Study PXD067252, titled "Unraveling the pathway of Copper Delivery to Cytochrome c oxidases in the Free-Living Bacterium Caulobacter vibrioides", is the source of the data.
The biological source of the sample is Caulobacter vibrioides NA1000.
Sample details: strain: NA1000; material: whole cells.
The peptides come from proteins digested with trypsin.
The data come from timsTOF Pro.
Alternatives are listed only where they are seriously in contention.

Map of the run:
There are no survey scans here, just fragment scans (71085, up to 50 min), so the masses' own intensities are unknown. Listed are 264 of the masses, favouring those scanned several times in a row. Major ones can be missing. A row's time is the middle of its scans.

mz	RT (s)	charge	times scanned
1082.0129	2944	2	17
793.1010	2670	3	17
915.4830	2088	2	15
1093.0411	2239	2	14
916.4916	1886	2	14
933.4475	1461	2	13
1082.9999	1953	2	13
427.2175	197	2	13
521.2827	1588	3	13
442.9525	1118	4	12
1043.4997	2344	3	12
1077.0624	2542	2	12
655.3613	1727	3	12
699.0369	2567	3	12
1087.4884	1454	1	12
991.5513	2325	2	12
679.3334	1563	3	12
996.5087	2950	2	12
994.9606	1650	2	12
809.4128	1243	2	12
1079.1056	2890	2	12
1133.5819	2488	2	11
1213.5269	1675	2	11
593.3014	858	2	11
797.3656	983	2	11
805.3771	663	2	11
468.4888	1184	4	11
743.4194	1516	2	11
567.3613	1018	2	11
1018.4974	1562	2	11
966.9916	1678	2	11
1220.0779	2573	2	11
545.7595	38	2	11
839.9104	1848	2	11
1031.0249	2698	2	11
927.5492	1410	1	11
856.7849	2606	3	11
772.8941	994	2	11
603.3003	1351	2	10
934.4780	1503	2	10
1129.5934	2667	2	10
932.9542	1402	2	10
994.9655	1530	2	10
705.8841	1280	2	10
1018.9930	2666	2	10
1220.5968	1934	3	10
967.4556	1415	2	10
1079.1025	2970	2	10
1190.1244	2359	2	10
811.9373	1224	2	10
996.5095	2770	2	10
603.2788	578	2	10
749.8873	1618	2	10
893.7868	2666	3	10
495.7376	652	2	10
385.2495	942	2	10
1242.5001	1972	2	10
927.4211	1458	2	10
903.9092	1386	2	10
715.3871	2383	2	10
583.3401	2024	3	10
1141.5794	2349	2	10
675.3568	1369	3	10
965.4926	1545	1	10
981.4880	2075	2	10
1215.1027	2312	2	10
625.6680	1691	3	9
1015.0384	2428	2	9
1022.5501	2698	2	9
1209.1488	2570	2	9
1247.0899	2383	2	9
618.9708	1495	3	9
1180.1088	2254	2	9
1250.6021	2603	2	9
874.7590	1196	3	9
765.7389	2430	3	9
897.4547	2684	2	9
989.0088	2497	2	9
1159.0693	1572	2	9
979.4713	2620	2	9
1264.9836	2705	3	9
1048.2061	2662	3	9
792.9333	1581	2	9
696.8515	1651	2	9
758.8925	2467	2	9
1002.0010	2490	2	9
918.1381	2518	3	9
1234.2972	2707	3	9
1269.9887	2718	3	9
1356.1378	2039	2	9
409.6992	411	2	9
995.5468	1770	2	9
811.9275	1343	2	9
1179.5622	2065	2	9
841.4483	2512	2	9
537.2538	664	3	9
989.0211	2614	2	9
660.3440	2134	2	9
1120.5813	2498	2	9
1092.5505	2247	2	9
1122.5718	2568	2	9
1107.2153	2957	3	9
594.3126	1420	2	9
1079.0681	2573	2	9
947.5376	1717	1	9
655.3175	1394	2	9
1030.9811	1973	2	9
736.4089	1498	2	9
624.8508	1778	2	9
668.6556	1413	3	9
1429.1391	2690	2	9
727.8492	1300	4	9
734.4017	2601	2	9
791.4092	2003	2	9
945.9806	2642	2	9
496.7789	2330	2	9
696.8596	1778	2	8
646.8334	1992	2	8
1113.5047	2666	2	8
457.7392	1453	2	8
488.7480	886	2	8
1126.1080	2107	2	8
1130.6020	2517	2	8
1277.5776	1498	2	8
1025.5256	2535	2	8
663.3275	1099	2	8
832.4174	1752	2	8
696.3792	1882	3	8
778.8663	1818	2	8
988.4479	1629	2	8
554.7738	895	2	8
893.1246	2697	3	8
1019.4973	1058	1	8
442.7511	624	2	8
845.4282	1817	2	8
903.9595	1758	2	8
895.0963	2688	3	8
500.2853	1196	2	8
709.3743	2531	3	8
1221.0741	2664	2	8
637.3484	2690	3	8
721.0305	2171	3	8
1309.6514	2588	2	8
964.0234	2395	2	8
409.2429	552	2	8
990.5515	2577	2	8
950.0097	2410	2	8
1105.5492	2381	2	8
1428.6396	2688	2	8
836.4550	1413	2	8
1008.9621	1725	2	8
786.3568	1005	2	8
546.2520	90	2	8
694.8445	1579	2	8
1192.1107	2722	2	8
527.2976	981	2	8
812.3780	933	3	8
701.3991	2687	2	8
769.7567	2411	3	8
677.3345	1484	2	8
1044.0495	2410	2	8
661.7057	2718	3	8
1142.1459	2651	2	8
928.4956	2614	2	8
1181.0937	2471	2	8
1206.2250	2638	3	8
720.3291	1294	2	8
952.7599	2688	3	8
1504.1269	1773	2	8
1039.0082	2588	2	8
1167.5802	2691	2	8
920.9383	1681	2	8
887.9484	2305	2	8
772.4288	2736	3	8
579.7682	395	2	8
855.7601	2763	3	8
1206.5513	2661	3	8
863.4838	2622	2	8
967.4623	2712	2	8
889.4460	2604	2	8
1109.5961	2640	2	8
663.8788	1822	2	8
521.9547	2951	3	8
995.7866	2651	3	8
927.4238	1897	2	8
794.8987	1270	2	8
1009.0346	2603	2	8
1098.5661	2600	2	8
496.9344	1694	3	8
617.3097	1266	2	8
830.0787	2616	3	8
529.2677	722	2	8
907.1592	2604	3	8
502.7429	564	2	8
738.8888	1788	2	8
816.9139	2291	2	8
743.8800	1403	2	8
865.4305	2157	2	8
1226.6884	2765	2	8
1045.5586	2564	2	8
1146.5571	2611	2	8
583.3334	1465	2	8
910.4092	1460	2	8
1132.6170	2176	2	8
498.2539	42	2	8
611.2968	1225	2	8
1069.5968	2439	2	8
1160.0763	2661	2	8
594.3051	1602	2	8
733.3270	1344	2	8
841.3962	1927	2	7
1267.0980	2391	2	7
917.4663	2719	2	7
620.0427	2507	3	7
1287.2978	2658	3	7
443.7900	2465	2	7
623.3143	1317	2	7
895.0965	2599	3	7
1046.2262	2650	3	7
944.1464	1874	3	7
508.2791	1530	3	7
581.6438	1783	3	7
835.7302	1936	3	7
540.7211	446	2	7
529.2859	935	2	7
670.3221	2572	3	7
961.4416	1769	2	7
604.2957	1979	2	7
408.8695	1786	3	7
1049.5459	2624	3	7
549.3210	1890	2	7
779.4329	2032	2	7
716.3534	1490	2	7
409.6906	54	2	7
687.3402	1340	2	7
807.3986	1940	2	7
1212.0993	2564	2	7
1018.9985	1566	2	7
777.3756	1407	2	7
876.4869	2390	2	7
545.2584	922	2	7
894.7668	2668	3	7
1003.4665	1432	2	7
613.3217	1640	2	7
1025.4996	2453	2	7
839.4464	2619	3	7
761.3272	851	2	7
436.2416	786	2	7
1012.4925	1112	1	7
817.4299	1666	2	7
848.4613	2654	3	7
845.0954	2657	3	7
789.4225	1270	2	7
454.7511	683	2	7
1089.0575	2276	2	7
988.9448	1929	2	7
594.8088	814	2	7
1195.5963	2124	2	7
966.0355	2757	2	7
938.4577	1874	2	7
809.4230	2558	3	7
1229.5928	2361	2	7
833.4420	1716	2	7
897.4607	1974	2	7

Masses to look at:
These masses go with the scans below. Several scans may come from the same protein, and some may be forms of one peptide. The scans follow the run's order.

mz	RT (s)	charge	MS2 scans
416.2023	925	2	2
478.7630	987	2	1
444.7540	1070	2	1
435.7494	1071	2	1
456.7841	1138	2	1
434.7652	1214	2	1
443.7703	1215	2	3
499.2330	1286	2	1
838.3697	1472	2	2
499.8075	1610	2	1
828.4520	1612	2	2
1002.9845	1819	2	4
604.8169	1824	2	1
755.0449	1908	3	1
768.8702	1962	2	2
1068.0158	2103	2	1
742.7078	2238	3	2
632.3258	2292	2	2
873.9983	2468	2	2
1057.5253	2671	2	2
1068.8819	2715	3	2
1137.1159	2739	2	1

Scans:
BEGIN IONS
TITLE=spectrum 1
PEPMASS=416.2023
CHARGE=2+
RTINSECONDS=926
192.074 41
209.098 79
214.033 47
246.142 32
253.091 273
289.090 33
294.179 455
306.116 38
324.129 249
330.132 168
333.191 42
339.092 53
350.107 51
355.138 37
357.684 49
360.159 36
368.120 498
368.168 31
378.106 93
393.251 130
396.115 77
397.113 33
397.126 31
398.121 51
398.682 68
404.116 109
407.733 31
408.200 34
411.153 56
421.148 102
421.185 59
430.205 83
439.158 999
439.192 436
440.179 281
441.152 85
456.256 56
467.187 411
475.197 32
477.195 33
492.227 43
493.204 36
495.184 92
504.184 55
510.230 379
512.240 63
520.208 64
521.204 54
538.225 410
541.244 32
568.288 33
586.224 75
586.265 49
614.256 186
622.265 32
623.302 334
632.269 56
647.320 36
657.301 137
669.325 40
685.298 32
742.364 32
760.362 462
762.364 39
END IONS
Candidate peptides: {"AHDDVFK": "near certain, 99%"}
Protein: Pyruvate dehydrogenase E1 component (CCNA_01263, A0A0H3C7Q0)
Fragment annotation:
294.179  y2
306.116  b3-H2O
324.129  b3
330.132  internal DDV
368.120  internal HDD
393.251  y3
421.148  b4-H2O
439.158  b4
467.187  internal HDDV
477.195  internal DDVF
510.230  a5
520.208  b5-H2O
538.225  b5
623.302  y5
657.301  a6
685.298  b6
760.362  y6

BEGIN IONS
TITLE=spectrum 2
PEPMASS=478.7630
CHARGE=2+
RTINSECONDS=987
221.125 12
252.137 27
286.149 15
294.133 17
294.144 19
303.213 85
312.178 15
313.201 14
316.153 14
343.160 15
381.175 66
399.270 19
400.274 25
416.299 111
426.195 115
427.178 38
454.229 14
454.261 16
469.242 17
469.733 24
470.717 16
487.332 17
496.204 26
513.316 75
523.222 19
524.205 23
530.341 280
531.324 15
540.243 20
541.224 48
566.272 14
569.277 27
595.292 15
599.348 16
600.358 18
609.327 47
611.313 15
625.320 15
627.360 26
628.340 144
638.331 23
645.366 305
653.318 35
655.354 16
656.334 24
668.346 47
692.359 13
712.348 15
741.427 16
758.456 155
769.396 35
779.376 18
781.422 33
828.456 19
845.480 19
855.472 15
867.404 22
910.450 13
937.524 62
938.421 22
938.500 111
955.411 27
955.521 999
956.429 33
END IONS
Candidate peptides: {"(-17.03)-QSLDNLKR": "near certain, 99%"}
Protein: Pyruvate dehydrogenase E1 component (CCNA_01263, A0A0H3C7Q0)
Fragment annotation:
294.144  b3-H2O
303.213  y2
343.160  internal LDN
399.270  y3-NH3
416.299  y3
427.178  b4
513.316  y4-NH3
524.205  b5-NH3
530.341  y4
541.224  b5
627.360  y5-H2O
628.340  y5-NH3
645.366  y5
741.427  y6-NH3
758.456  y6
828.456  y7-NH3
845.480  y7

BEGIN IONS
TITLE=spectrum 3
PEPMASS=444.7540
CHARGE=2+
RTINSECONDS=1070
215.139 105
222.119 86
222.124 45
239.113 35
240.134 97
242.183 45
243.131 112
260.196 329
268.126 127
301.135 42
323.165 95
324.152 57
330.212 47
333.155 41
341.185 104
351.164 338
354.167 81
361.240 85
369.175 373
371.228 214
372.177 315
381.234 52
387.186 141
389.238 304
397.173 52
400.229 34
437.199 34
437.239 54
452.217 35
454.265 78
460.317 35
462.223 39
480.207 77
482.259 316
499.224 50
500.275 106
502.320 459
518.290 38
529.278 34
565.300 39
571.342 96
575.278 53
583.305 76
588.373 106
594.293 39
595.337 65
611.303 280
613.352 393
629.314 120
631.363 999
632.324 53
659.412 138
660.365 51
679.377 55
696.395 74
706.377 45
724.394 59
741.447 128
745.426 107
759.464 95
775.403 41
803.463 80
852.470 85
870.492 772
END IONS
Candidate peptides: {"EKELELK": "near certain, 99%"}
Protein: TIGR02594 family protein (CCNA_03348, A0A0H3CBC8)
Fragment annotation:
215.139  internal EL-CO
240.134  b2-H2O
243.131  internal EL
260.196  y2
354.167  internal ELE-H2O
369.175  b3-H2O
371.228  y3-H2O
372.177  internal ELE
387.186  b3
389.238  y3
482.259  b4-H2O
500.275  b4
502.320  y4
611.303  b5-H2O
613.352  y5-H2O
629.314  b5
631.363  y5
724.394  b6-H2O
741.447  y6-H2O
759.464  y6

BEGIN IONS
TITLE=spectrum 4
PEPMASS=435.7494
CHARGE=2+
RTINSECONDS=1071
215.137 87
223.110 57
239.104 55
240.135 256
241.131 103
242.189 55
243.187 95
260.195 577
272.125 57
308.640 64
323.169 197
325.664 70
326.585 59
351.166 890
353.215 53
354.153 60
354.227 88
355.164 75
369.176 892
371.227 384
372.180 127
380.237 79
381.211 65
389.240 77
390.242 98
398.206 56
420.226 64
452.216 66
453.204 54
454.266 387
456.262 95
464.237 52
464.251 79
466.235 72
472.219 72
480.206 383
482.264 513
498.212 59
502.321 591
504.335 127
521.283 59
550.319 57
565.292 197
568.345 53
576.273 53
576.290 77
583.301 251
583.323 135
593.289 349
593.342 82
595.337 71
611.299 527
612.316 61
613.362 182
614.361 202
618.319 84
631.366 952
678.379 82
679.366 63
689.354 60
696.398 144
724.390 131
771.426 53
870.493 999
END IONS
Against scan 3, this peptide measures about 18.01 Da lighter. Recurring here: scan 3's y2, y3, y4 and y5. Moved by the same mass: that scan's b3 to 369.176, b4 to 482.264, b5 to 611.299.
Candidate peptides: {"(-18.01)-EKELELK": "very likely, 85%"}
Protein: TIGR02594 family protein (CCNA_03348, A0A0H3CBC8)
Fragment annotation:
223.110  b2-NH3
240.135  b2
242.189  y2-H2O
260.195  y2
351.166  b3-H2O
369.176  b3
371.227  y3-H2O
380.237  y6(2+)
389.240  y3
454.266  a4
464.251  b4-H2O
482.264  b4
502.321  y4
593.289  b5-H2O
611.299  b5
613.362  y5-H2O
631.366  y5
696.398  a6
724.390  b6
870.493  precursor

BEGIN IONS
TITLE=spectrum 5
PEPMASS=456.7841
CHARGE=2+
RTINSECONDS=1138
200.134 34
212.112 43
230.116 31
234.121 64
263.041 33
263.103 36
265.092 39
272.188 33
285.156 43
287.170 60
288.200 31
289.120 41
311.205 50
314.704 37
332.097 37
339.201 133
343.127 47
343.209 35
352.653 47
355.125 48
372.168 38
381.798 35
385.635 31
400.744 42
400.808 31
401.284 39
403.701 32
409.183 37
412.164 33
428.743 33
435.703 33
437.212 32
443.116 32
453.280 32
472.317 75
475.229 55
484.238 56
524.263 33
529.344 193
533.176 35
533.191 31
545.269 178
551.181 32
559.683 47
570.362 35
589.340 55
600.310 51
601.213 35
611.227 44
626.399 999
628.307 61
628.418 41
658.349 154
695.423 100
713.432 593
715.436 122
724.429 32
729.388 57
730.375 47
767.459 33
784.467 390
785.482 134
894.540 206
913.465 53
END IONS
Candidate peptides: {"KASPGAILR": "near certain, 99%"}
Protein: Glycosyltransferase (CCNA_03747, A0A0H3CCD2)
Fragment annotation:
287.170  b3
288.200  y2
339.201  internal PGAI
401.284  y3
472.317  y4
529.344  y5
626.399  y6
695.423  y7-H2O
713.432  y7
784.467  y8

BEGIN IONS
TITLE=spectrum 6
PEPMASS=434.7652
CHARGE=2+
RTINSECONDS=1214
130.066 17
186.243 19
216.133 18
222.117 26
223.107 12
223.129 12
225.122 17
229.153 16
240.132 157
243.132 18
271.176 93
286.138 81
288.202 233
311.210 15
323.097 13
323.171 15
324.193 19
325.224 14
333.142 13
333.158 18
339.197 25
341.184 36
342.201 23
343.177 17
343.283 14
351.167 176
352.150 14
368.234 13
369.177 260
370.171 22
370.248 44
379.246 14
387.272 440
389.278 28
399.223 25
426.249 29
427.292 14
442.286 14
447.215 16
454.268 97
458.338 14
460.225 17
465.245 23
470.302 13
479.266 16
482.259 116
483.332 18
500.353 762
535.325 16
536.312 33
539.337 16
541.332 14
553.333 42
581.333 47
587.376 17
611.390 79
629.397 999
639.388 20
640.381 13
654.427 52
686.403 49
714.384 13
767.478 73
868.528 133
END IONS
Candidate peptides: {"(-18.01)-EKELVLR": "very likely, 90%"}
Protein: TIGR02594 family protein (CCNA_03348, A0A0H3CBC8)
Fragment annotation:
223.107  b2-NH3
225.122  internal EL-H2O
240.132  b2
243.132  internal EL
271.176  y2-NH3
288.202  y2
324.193  internal ELV-H2O
339.197  b6-NH3(2+)
341.184  a3
342.201  internal ELV
351.167  b3-H2O
352.150  b3-NH3
369.177  b3
370.248  y3-NH3
379.246  y6(2+)
387.272  y3
426.249  precursor-NH3(2+)
454.268  a4
482.259  b4
483.332  y4-NH3
500.353  y4
553.333  a5
581.333  b5
611.390  y5-H2O
629.397  y5
868.528  precursor

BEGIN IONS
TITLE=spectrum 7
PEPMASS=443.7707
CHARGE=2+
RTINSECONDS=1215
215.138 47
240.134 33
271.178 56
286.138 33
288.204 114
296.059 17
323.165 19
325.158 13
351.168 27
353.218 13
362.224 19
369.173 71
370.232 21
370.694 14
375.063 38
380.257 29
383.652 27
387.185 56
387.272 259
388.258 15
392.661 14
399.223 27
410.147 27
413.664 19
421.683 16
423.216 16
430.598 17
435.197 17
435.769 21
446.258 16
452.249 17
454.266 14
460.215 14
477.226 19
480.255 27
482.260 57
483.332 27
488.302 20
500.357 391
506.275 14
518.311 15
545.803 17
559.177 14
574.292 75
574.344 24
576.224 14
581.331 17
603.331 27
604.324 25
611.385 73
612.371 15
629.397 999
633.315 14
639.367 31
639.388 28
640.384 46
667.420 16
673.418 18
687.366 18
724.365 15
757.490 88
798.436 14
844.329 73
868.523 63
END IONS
Against scan 6, this peptide measures about 18.01 Da heavier. The peaks in common include that scan's y2, y3, y4 and y5. Moved by the same mass: scan 6's b3 to 387.185.
Candidate peptides: {"EKELVLR": "near certain, 99%"}
Protein: TIGR02594 family protein (CCNA_03348, A0A0H3CBC8)
Fragment annotation:
240.134  b2-H2O
271.178  y2-NH3
288.204  y2
369.173  b3-H2O
387.185  b3
387.272  y3
482.260  b4-H2O
483.332  y4-NH3
500.357  y4
581.331  b5-H2O
611.385  y5-H2O
612.371  y5-NH3
629.397  y5
757.490  y6

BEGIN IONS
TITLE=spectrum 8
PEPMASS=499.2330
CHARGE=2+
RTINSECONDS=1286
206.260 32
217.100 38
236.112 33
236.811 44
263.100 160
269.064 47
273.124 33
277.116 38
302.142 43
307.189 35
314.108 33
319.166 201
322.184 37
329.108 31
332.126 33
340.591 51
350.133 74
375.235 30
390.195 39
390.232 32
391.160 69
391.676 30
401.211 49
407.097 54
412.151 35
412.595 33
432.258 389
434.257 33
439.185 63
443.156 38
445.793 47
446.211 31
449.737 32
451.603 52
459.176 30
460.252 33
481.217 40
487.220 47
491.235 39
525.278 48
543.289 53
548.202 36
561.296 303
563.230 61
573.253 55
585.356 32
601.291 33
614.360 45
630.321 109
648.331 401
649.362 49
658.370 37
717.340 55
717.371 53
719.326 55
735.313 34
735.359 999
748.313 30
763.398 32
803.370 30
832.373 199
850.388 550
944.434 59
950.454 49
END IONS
Candidate peptides: {"FDSSEISGR": "near certain, 99%"}
Protein: 2-polyprenyl-6-methoxyphenol hydroxylase (CCNA_00106, A0A0H3C4H9)
Fragment annotation:
263.100  b2
302.142  y3-NH3
319.166  y3
332.126  b3-H2O
350.133  b3
432.258  y4
543.289  y5-H2O
548.202  b5-H2O
561.296  y5
630.321  y6-H2O
648.331  y6
717.340  y7-H2O
735.359  y7
748.313  b7-H2O
832.373  y8-H2O
850.388  y8

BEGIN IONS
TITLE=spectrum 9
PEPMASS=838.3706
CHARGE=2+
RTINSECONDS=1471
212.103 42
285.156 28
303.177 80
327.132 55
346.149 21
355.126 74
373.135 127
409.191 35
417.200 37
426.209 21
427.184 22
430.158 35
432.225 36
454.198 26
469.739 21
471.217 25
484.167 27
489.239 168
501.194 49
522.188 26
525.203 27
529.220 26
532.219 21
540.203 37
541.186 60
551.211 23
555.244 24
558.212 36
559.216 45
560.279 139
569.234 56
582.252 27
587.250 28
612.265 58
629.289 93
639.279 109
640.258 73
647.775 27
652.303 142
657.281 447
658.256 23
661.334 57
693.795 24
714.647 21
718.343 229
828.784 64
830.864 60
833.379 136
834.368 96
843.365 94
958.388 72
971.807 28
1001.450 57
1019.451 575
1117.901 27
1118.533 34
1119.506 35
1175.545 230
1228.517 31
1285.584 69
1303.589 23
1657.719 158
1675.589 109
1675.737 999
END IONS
Candidate peptides: {"ADGEQGVWDGTAGEQR": "near certain, 99%"}
Protein: Conserved hypothetical membrane protein (CCNA_03742, A0A0H3CCC7)
Fragment annotation:
285.156  internal QGV
303.177  y2
355.126  b4-H2O
373.135  b4
430.158  internal DGEQ
432.225  y3
484.167  b5-NH3
489.239  y4
501.194  b5
540.203  b6-H2O
541.186  b6-NH3
558.212  b6
560.279  y5
629.289  a7
639.279  b7-H2O
640.258  b7-NH3
652.303  y12(2+)
657.281  b7
661.334  y6
718.343  y7
833.379  y8
843.365  b8
958.388  b9
1001.450  y9-H2O
1019.451  y9
1118.533  y10
1175.545  y11
1285.584  y12-H2O
1303.589  y12
1675.737  precursor

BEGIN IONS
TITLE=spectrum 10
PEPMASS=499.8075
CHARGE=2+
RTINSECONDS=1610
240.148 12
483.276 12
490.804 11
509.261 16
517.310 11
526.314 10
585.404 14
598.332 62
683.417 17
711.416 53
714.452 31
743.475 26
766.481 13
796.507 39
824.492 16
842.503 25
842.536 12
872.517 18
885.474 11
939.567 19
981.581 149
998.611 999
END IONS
Candidate peptides: {"RQEIALLR": "very likely, 90%"}
Protein: Pyruvate dehydrogenase E1 component (CCNA_01263, A0A0H3C7Q0)
Fragment annotation:
490.804  precursor-H2O(2+)
585.404  y5
598.332  b5
683.417  a6
711.416  b6
714.452  y6
796.507  a7
824.492  b7
842.503  y7
998.611  precursor

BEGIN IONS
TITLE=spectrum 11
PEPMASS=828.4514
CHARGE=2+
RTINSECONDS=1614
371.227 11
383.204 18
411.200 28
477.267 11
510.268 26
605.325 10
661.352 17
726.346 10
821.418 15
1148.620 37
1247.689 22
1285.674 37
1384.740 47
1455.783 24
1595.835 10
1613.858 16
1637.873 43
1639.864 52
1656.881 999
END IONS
Candidate peptides: {"KLEPASQQILENASK": "toss-up, 60%"}
Protein: TIGR02594 family protein (CCNA_03348, A0A0H3CBC8), if the peptide is right
Fragment annotation:
371.227  b3
661.352  y6
1285.674  y12

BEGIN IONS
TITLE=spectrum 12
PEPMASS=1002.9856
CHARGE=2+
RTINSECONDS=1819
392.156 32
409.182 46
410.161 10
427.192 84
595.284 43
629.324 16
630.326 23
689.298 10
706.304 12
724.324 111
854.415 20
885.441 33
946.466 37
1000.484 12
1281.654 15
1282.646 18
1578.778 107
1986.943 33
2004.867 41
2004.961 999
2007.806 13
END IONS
Candidate peptides: {"GGPSQPAEPALDGAQPDIER": "very likely, 90%"}
Protein: Magnesium and cobalt efflux protein CorC (corC, A0A0H3C4D4)
Fragment annotation:
409.182  b5-H2O
410.161  b5-NH3
427.192  b5
595.284  b7
629.324  y5
706.304  b8-H2O
724.324  b8
885.441  y8
1000.484  y9
1281.654  y12
1578.778  y15
2004.961  precursor

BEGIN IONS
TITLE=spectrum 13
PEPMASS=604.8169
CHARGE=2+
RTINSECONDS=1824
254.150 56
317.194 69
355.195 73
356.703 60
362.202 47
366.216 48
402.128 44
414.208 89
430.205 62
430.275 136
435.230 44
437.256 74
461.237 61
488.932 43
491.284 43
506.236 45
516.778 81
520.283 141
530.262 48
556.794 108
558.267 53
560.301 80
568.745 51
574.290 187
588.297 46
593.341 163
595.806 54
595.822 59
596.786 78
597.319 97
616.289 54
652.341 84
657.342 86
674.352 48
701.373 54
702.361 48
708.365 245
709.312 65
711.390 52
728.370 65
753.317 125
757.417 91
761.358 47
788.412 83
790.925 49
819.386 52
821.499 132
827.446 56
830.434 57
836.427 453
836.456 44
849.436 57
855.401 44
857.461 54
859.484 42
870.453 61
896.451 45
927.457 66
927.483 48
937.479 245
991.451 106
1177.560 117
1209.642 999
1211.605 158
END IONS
Candidate peptides: {"ASLTQDYLAAR": "near certain, 99%"}
Protein: Pyruvate dehydrogenase E1 component (CCNA_01263, A0A0H3C7Q0)
Fragment annotation:
254.150  b3-H2O
317.194  y3
355.195  b4-H2O
430.275  y4
516.778  y9-H2O(2+)
560.301  y10-H2O(2+)
588.297  a6
593.341  y5
595.806  precursor-H2O(2+)
616.289  b6
708.365  y6
761.358  b7-H2O
819.386  y7-NH3
836.427  y7
937.479  y8

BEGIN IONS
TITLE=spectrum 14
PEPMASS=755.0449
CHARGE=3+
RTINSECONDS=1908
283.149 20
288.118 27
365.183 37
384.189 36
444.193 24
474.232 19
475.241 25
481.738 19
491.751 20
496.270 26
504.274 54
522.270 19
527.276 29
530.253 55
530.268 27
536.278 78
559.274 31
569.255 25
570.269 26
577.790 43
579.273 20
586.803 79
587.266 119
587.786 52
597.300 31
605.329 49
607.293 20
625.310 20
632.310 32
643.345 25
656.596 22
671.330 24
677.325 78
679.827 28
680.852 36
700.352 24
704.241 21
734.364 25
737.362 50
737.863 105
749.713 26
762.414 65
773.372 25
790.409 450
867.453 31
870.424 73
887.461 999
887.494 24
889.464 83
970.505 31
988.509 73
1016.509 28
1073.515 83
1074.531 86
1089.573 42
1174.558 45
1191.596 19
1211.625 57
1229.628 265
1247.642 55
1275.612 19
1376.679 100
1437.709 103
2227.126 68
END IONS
Candidate peptides: {"KSGEGAFLPTTTGEPANTSLER": "near certain, 99%"}
Protein: TIGR02594 family protein (CCNA_03348, A0A0H3CBC8)
Fragment annotation:
288.118  internal TGE
384.189  b4-H2O
504.274  y4
530.253  b6
536.278  b11-H2O(2+)
579.273  y11-NH3(2+)
586.803  b12-H2O(2+)
587.266  internal PTTTGE
587.786  y11(2+)
605.329  y5
677.325  b7
679.827  b14-H2O(2+)
737.362  b15(2+)
762.414  a8
773.372  b8-NH3
790.409  b8
867.453  y16(2+)
870.424  b9-NH3
887.461  b9
970.505  b10-H2O
988.509  b10
1016.509  y9
1073.515  y10
1089.573  b11
1174.558  y11
1229.628  b13-H2O
1247.642  b13
1275.612  y12
1376.679  b14

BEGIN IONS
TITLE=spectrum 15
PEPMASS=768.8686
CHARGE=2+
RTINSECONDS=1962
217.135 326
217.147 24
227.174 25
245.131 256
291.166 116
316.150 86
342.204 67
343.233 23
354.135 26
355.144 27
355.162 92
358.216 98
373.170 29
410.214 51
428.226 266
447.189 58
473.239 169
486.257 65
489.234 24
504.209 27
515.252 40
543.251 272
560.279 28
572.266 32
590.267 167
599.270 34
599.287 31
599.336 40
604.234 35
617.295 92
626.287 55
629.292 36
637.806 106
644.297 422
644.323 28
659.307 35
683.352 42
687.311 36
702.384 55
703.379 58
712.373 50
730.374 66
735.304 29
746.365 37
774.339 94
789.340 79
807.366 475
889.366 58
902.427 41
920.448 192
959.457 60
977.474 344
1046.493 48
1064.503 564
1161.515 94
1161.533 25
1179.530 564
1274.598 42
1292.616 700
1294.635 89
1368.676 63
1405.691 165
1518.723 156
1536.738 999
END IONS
Candidate peptides: {"MLLDSGLYTDHSGK": "near certain, 99%"}
Protein: TIGR02594 family protein (CCNA_03348, A0A0H3CBC8)
Fragment annotation:
217.135  a2
227.174  internal LL
245.131  b2
291.166  y3
316.150  internal LDS
342.204  internal LLD
358.216  b3
373.170  internal LDSG
410.214  y4-H2O
428.226  y4
473.239  b4
489.234  y9(2+)
543.251  y5
560.279  b5
590.267  y11(2+)
599.287  b6-H2O
617.295  b6
626.287  y6-H2O
637.806  y12-H2O(2+)
644.297  y6
702.384  a7
712.373  b7-H2O
730.374  b7
789.340  y7-H2O
807.366  y7
902.427  y8-H2O
920.448  y8
959.457  y9-H2O
977.474  y9
1046.493  y10-H2O
1064.503  y10
1161.515  y11-H2O
1179.530  y11
1274.598  y12-H2O
1292.616  y12
1405.691  y13
1536.738  precursor

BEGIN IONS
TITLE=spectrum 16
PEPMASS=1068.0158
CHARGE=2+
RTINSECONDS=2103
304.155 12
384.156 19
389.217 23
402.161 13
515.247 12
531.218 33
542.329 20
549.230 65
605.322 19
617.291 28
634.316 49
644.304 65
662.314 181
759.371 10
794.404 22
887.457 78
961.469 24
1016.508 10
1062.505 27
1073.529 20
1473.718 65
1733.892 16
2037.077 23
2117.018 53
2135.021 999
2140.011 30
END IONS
Relative to scan 14, this peptide measures about 128.10 Da lighter. Shared peaks include scan 14's y5, y9 and y10. Shifted by that mass: scan 14's b6 to 402.161 (b5 here), b7 to 549.230 (b6 here), b8 to 662.314 (b7 here), b9 to 759.371 (b8 here), b11 to 961.469 (b10 here).
Candidate peptides: {"SGEGAFLPTTTGEPANTSLER": "very likely, 90%"}
Protein: TIGR02594 family protein (CCNA_03348, A0A0H3CBC8)
Fragment annotation:
384.156  b5-H2O
389.217  internal GAFL
402.161  b5
531.218  b6-H2O
549.230  b6
605.322  y5
634.316  a7
644.304  b7-H2O
662.314  b7
759.371  b8
887.457  y8
961.469  b10
1016.508  y9
1062.505  b11
1073.529  y10
1473.718  y14
1733.892  y16
2135.021  precursor

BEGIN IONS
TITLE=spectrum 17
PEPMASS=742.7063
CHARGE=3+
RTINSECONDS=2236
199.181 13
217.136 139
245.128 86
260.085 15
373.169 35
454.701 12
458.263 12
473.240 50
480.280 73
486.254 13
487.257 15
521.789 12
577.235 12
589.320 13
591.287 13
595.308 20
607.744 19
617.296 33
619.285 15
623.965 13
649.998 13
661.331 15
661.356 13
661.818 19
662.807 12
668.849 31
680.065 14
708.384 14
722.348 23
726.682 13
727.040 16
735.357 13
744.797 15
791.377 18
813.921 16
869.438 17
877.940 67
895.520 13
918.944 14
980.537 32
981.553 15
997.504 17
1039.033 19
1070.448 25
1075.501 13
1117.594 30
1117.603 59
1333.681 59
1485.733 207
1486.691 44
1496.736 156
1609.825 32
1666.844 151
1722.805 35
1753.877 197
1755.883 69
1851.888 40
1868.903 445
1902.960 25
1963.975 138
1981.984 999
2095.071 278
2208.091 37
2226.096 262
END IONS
Compared with scan 15, the neutral mass is about 689.37 Da heavier. Shared peaks include that scan's b2, b4 and b6. Shifted by that mass: that scan's y3 to 980.537 (y9 here), y4 to 1117.603 (y10 here), y6 to 1333.681 (y12 here), y7 to 1496.736 (y13 here), y8 to 1609.825 (y14 here).
Candidate peptides: {"MLLDSGLYTDHSGKLDGYLK": "near certain, 99%"}
Protein: TIGR02594 family protein (CCNA_03348, A0A0H3CBC8)
Fragment annotation:
217.136  a2
245.128  b2
260.085  internal DSG
373.169  internal LDSG
473.240  b4
480.280  y4
595.308  y5
617.296  b6
661.331  y18(3+)
708.384  y6
980.537  y9
1039.033  y19-H2O(2+)
1117.603  y10
1333.681  y12
1496.736  y13
1609.825  y14
1666.844  y15
1753.877  y16
1851.888  y17-NH3
1868.903  y17
1963.975  y18-H2O
1981.984  y18
2095.071  y19
2226.096  precursor

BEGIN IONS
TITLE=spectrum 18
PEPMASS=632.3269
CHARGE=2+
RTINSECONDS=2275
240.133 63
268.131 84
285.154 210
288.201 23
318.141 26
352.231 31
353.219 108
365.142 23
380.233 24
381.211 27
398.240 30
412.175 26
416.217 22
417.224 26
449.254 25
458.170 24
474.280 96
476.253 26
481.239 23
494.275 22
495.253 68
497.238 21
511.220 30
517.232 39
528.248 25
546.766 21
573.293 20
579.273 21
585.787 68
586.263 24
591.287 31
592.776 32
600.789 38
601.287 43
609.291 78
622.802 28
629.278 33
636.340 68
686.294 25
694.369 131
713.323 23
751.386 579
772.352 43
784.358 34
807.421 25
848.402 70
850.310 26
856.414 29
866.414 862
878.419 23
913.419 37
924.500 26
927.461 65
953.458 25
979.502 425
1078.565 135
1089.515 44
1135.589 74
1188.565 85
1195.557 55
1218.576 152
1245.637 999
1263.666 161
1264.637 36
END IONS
Candidate peptides: {"QGVIDGGYWLR": "near certain, 99%"}
Protein: Pyruvate dehydrogenase E1 component (CCNA_01263, A0A0H3C7Q0)
Fragment annotation:
268.131  b3-NH3
285.154  b3
288.201  y2
380.233  b4-H2O
381.211  b4-NH3
398.240  b4
474.280  y3
481.239  y8-H2O(2+)
495.253  b5-H2O
609.291  b7-H2O
694.369  y5
751.386  y6
772.352  b8-H2O
848.402  y7-H2O
866.414  y7
979.502  y8
1078.565  y9
1089.515  b10
1135.589  y10

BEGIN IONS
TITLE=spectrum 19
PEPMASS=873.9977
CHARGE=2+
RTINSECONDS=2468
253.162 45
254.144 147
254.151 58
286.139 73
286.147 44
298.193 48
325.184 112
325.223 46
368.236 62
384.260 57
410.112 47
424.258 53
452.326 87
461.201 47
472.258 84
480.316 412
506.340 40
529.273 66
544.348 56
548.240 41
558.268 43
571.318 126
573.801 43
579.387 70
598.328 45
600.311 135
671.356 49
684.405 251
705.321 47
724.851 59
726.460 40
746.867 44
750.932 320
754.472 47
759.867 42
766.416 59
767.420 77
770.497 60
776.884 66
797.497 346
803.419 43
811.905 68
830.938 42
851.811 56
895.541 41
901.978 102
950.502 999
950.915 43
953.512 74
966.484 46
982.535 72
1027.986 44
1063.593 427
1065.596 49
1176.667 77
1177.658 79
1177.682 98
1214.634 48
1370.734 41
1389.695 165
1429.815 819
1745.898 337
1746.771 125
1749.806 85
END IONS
Candidate peptides: {"VFAPGVLLPSPAGPTPAR": "very likely, 90%"}
Protein: Methyltransferase (CCNA_00554, A0A0H3C5R0)
Fragment annotation:
254.151  internal PGV
325.184  internal APGV
472.258  b5
480.316  internal PGVLL
571.318  b6
598.328  y6
684.405  b7
750.932  y16(2+)
766.416  y8
797.497  b8
950.502  y10
1063.593  y11
1176.667  y12
1429.815  y15

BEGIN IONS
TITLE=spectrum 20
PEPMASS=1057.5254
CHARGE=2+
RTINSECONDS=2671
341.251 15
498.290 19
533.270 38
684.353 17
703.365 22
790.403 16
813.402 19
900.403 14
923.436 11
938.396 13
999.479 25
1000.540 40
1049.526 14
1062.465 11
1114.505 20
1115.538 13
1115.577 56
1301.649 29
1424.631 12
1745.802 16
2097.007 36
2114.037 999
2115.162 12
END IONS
Candidate peptides: {"LGVVEGEEWDPLSGLSAAER": "very likely, 90%"}
Protein: Pyruvate dehydrogenase E1 component (CCNA_01263, A0A0H3C7Q0)
Fragment annotation:
498.290  b5
533.270  y5
684.353  b7
703.365  y7
790.403  y8
813.402  b8
999.479  b9
1000.540  y10
1114.505  b10
1115.577  y11
1301.649  y12
1745.802  y16
2114.037  precursor

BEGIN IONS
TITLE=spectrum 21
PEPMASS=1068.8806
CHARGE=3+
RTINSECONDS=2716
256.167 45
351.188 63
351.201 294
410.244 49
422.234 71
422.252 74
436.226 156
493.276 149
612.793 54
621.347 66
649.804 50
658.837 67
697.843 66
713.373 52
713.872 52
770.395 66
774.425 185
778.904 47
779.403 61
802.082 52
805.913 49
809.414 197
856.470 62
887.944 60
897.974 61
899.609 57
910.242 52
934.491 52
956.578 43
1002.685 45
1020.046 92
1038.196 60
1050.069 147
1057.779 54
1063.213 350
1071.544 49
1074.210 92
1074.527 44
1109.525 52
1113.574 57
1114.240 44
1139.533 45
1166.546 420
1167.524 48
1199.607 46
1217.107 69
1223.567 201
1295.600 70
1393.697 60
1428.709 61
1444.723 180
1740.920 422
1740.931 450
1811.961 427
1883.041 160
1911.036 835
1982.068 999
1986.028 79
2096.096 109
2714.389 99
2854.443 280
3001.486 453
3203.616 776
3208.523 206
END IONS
Candidate peptides: {"NHLAPQIPTPSASELLAAVAGGGDQSTQAAFGK": "very likely, 90%"}
Protein: Pyruvate dehydrogenase E1 component (CCNA_01263, A0A0H3C7Q0)
Fragment annotation:
256.167  internal LAA
351.201  y3
422.234  y4
436.226  b4
493.276  y5
713.373  b14-H2O(2+)
713.872  b14-H2O(2+) iso1
770.395  b15-NH3(2+)
774.425  b7
778.904  b15(2+)
779.403  b15(2+) iso1
809.414  y8
897.974  b18-NH3(2+)
1020.046  b21(2+)
1063.213  precursor-NH3(3+)
1109.525  y11
1166.546  y12
1223.567  y13
1740.931  b17
1811.961  b18
1883.041  a19
1911.036  b19
1982.068  b20
2096.096  b22
2854.443  b30
3001.486  b31

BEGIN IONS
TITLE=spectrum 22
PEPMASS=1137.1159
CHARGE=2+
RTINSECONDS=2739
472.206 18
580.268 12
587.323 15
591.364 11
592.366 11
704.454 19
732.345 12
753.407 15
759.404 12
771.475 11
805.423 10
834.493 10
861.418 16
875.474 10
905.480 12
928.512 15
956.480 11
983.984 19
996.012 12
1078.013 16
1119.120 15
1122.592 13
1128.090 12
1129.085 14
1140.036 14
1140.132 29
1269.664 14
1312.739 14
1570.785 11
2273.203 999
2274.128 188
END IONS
Candidate peptides: {"VLAVHALEEADDPAALLAEIGR": "toss-up, 60%"}
Protein: Methyltransferase (CCNA_00554, A0A0H3C5R0), if the peptide is right
Fragment annotation:
591.364  b6
704.454  b7
771.475  y7
1128.090  precursor-H2O(2+)
2273.203  precursor

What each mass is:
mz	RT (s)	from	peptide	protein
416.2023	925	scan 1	AHDDVFK	Pyruvate dehydrogenase E1 component (A0A0H3C7Q0)
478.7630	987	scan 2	(-17.03)-QSLDNLKR	Pyruvate dehydrogenase E1 component (A0A0H3C7Q0)
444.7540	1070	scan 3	EKELELK	TIGR02594 family protein (A0A0H3CBC8)
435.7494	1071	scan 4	(-18.01)-EKELELK	TIGR02594 family protein (A0A0H3CBC8)
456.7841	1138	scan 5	KASPGAILR	Glycosyltransferase (A0A0H3CCD2)
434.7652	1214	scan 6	(-18.01)-EKELVLR	TIGR02594 family protein (A0A0H3CBC8)
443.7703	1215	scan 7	EKELVLR	TIGR02594 family protein (A0A0H3CBC8)
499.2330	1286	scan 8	FDSSEISGR	2-polyprenyl-6-methoxyphenol hydroxylase (A0A0H3C4H9)
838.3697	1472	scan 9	ADGEQGVWDGTAGEQR	Conserved hypothetical membrane protein (A0A0H3CCC7)
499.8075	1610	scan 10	RQEIALLR	Pyruvate dehydrogenase E1 component (A0A0H3C7Q0)
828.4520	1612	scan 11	KLEPASQQILENASK (uncertain)	TIGR02594 family protein (A0A0H3CBC8), if the peptide is right
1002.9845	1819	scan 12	GGPSQPAEPALDGAQPDIER	corC
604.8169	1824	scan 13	ASLTQDYLAAR	Pyruvate dehydrogenase E1 component (A0A0H3C7Q0)
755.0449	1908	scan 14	KSGEGAFLPTTTGEPANTSLER	TIGR02594 family protein (A0A0H3CBC8)
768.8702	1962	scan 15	MLLDSGLYTDHSGK	TIGR02594 family protein (A0A0H3CBC8)
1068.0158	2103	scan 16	SGEGAFLPTTTGEPANTSLER	TIGR02594 family protein (A0A0H3CBC8)
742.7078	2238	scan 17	MLLDSGLYTDHSGKLDGYLK	TIGR02594 family protein (A0A0H3CBC8)
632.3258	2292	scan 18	QGVIDGGYWLR	Pyruvate dehydrogenase E1 component (A0A0H3C7Q0)
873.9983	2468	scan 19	VFAPGVLLPSPAGPTPAR	Methyltransferase (A0A0H3C5R0)
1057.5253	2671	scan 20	LGVVEGEEWDPLSGLSAAER	Pyruvate dehydrogenase E1 component (A0A0H3C7Q0)
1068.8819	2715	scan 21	NHLAPQIPTPSASELLAAVAGGGDQSTQAAFGK	Pyruvate dehydrogenase E1 component (A0A0H3C7Q0)
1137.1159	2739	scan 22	VLAVHALEEADDPAALLAEIGR (uncertain)	Methyltransferase (A0A0H3C5R0), if the peptide is right

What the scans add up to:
- Scans 1, 2, 10, 13, 18, 20 and 21: 7 peptides of Pyruvate dehydrogenase E1 component (CCNA_01263, A0A0H3C7Q0). These scans cover residues 10-17, 94-101, 138-148, 358-377, 396-428, 471-477 and 635-645 of its 784 residues.
- Scans 3, 4, 6, 7, 14, 15, 16 and 17: 6 peptides of TIGR02594 family protein (CCNA_03348, A0A0H3CBC8). These scans cover residues 33-46, 115-134 and 137-158 of its 318 residues. Scan 11 may belong here too.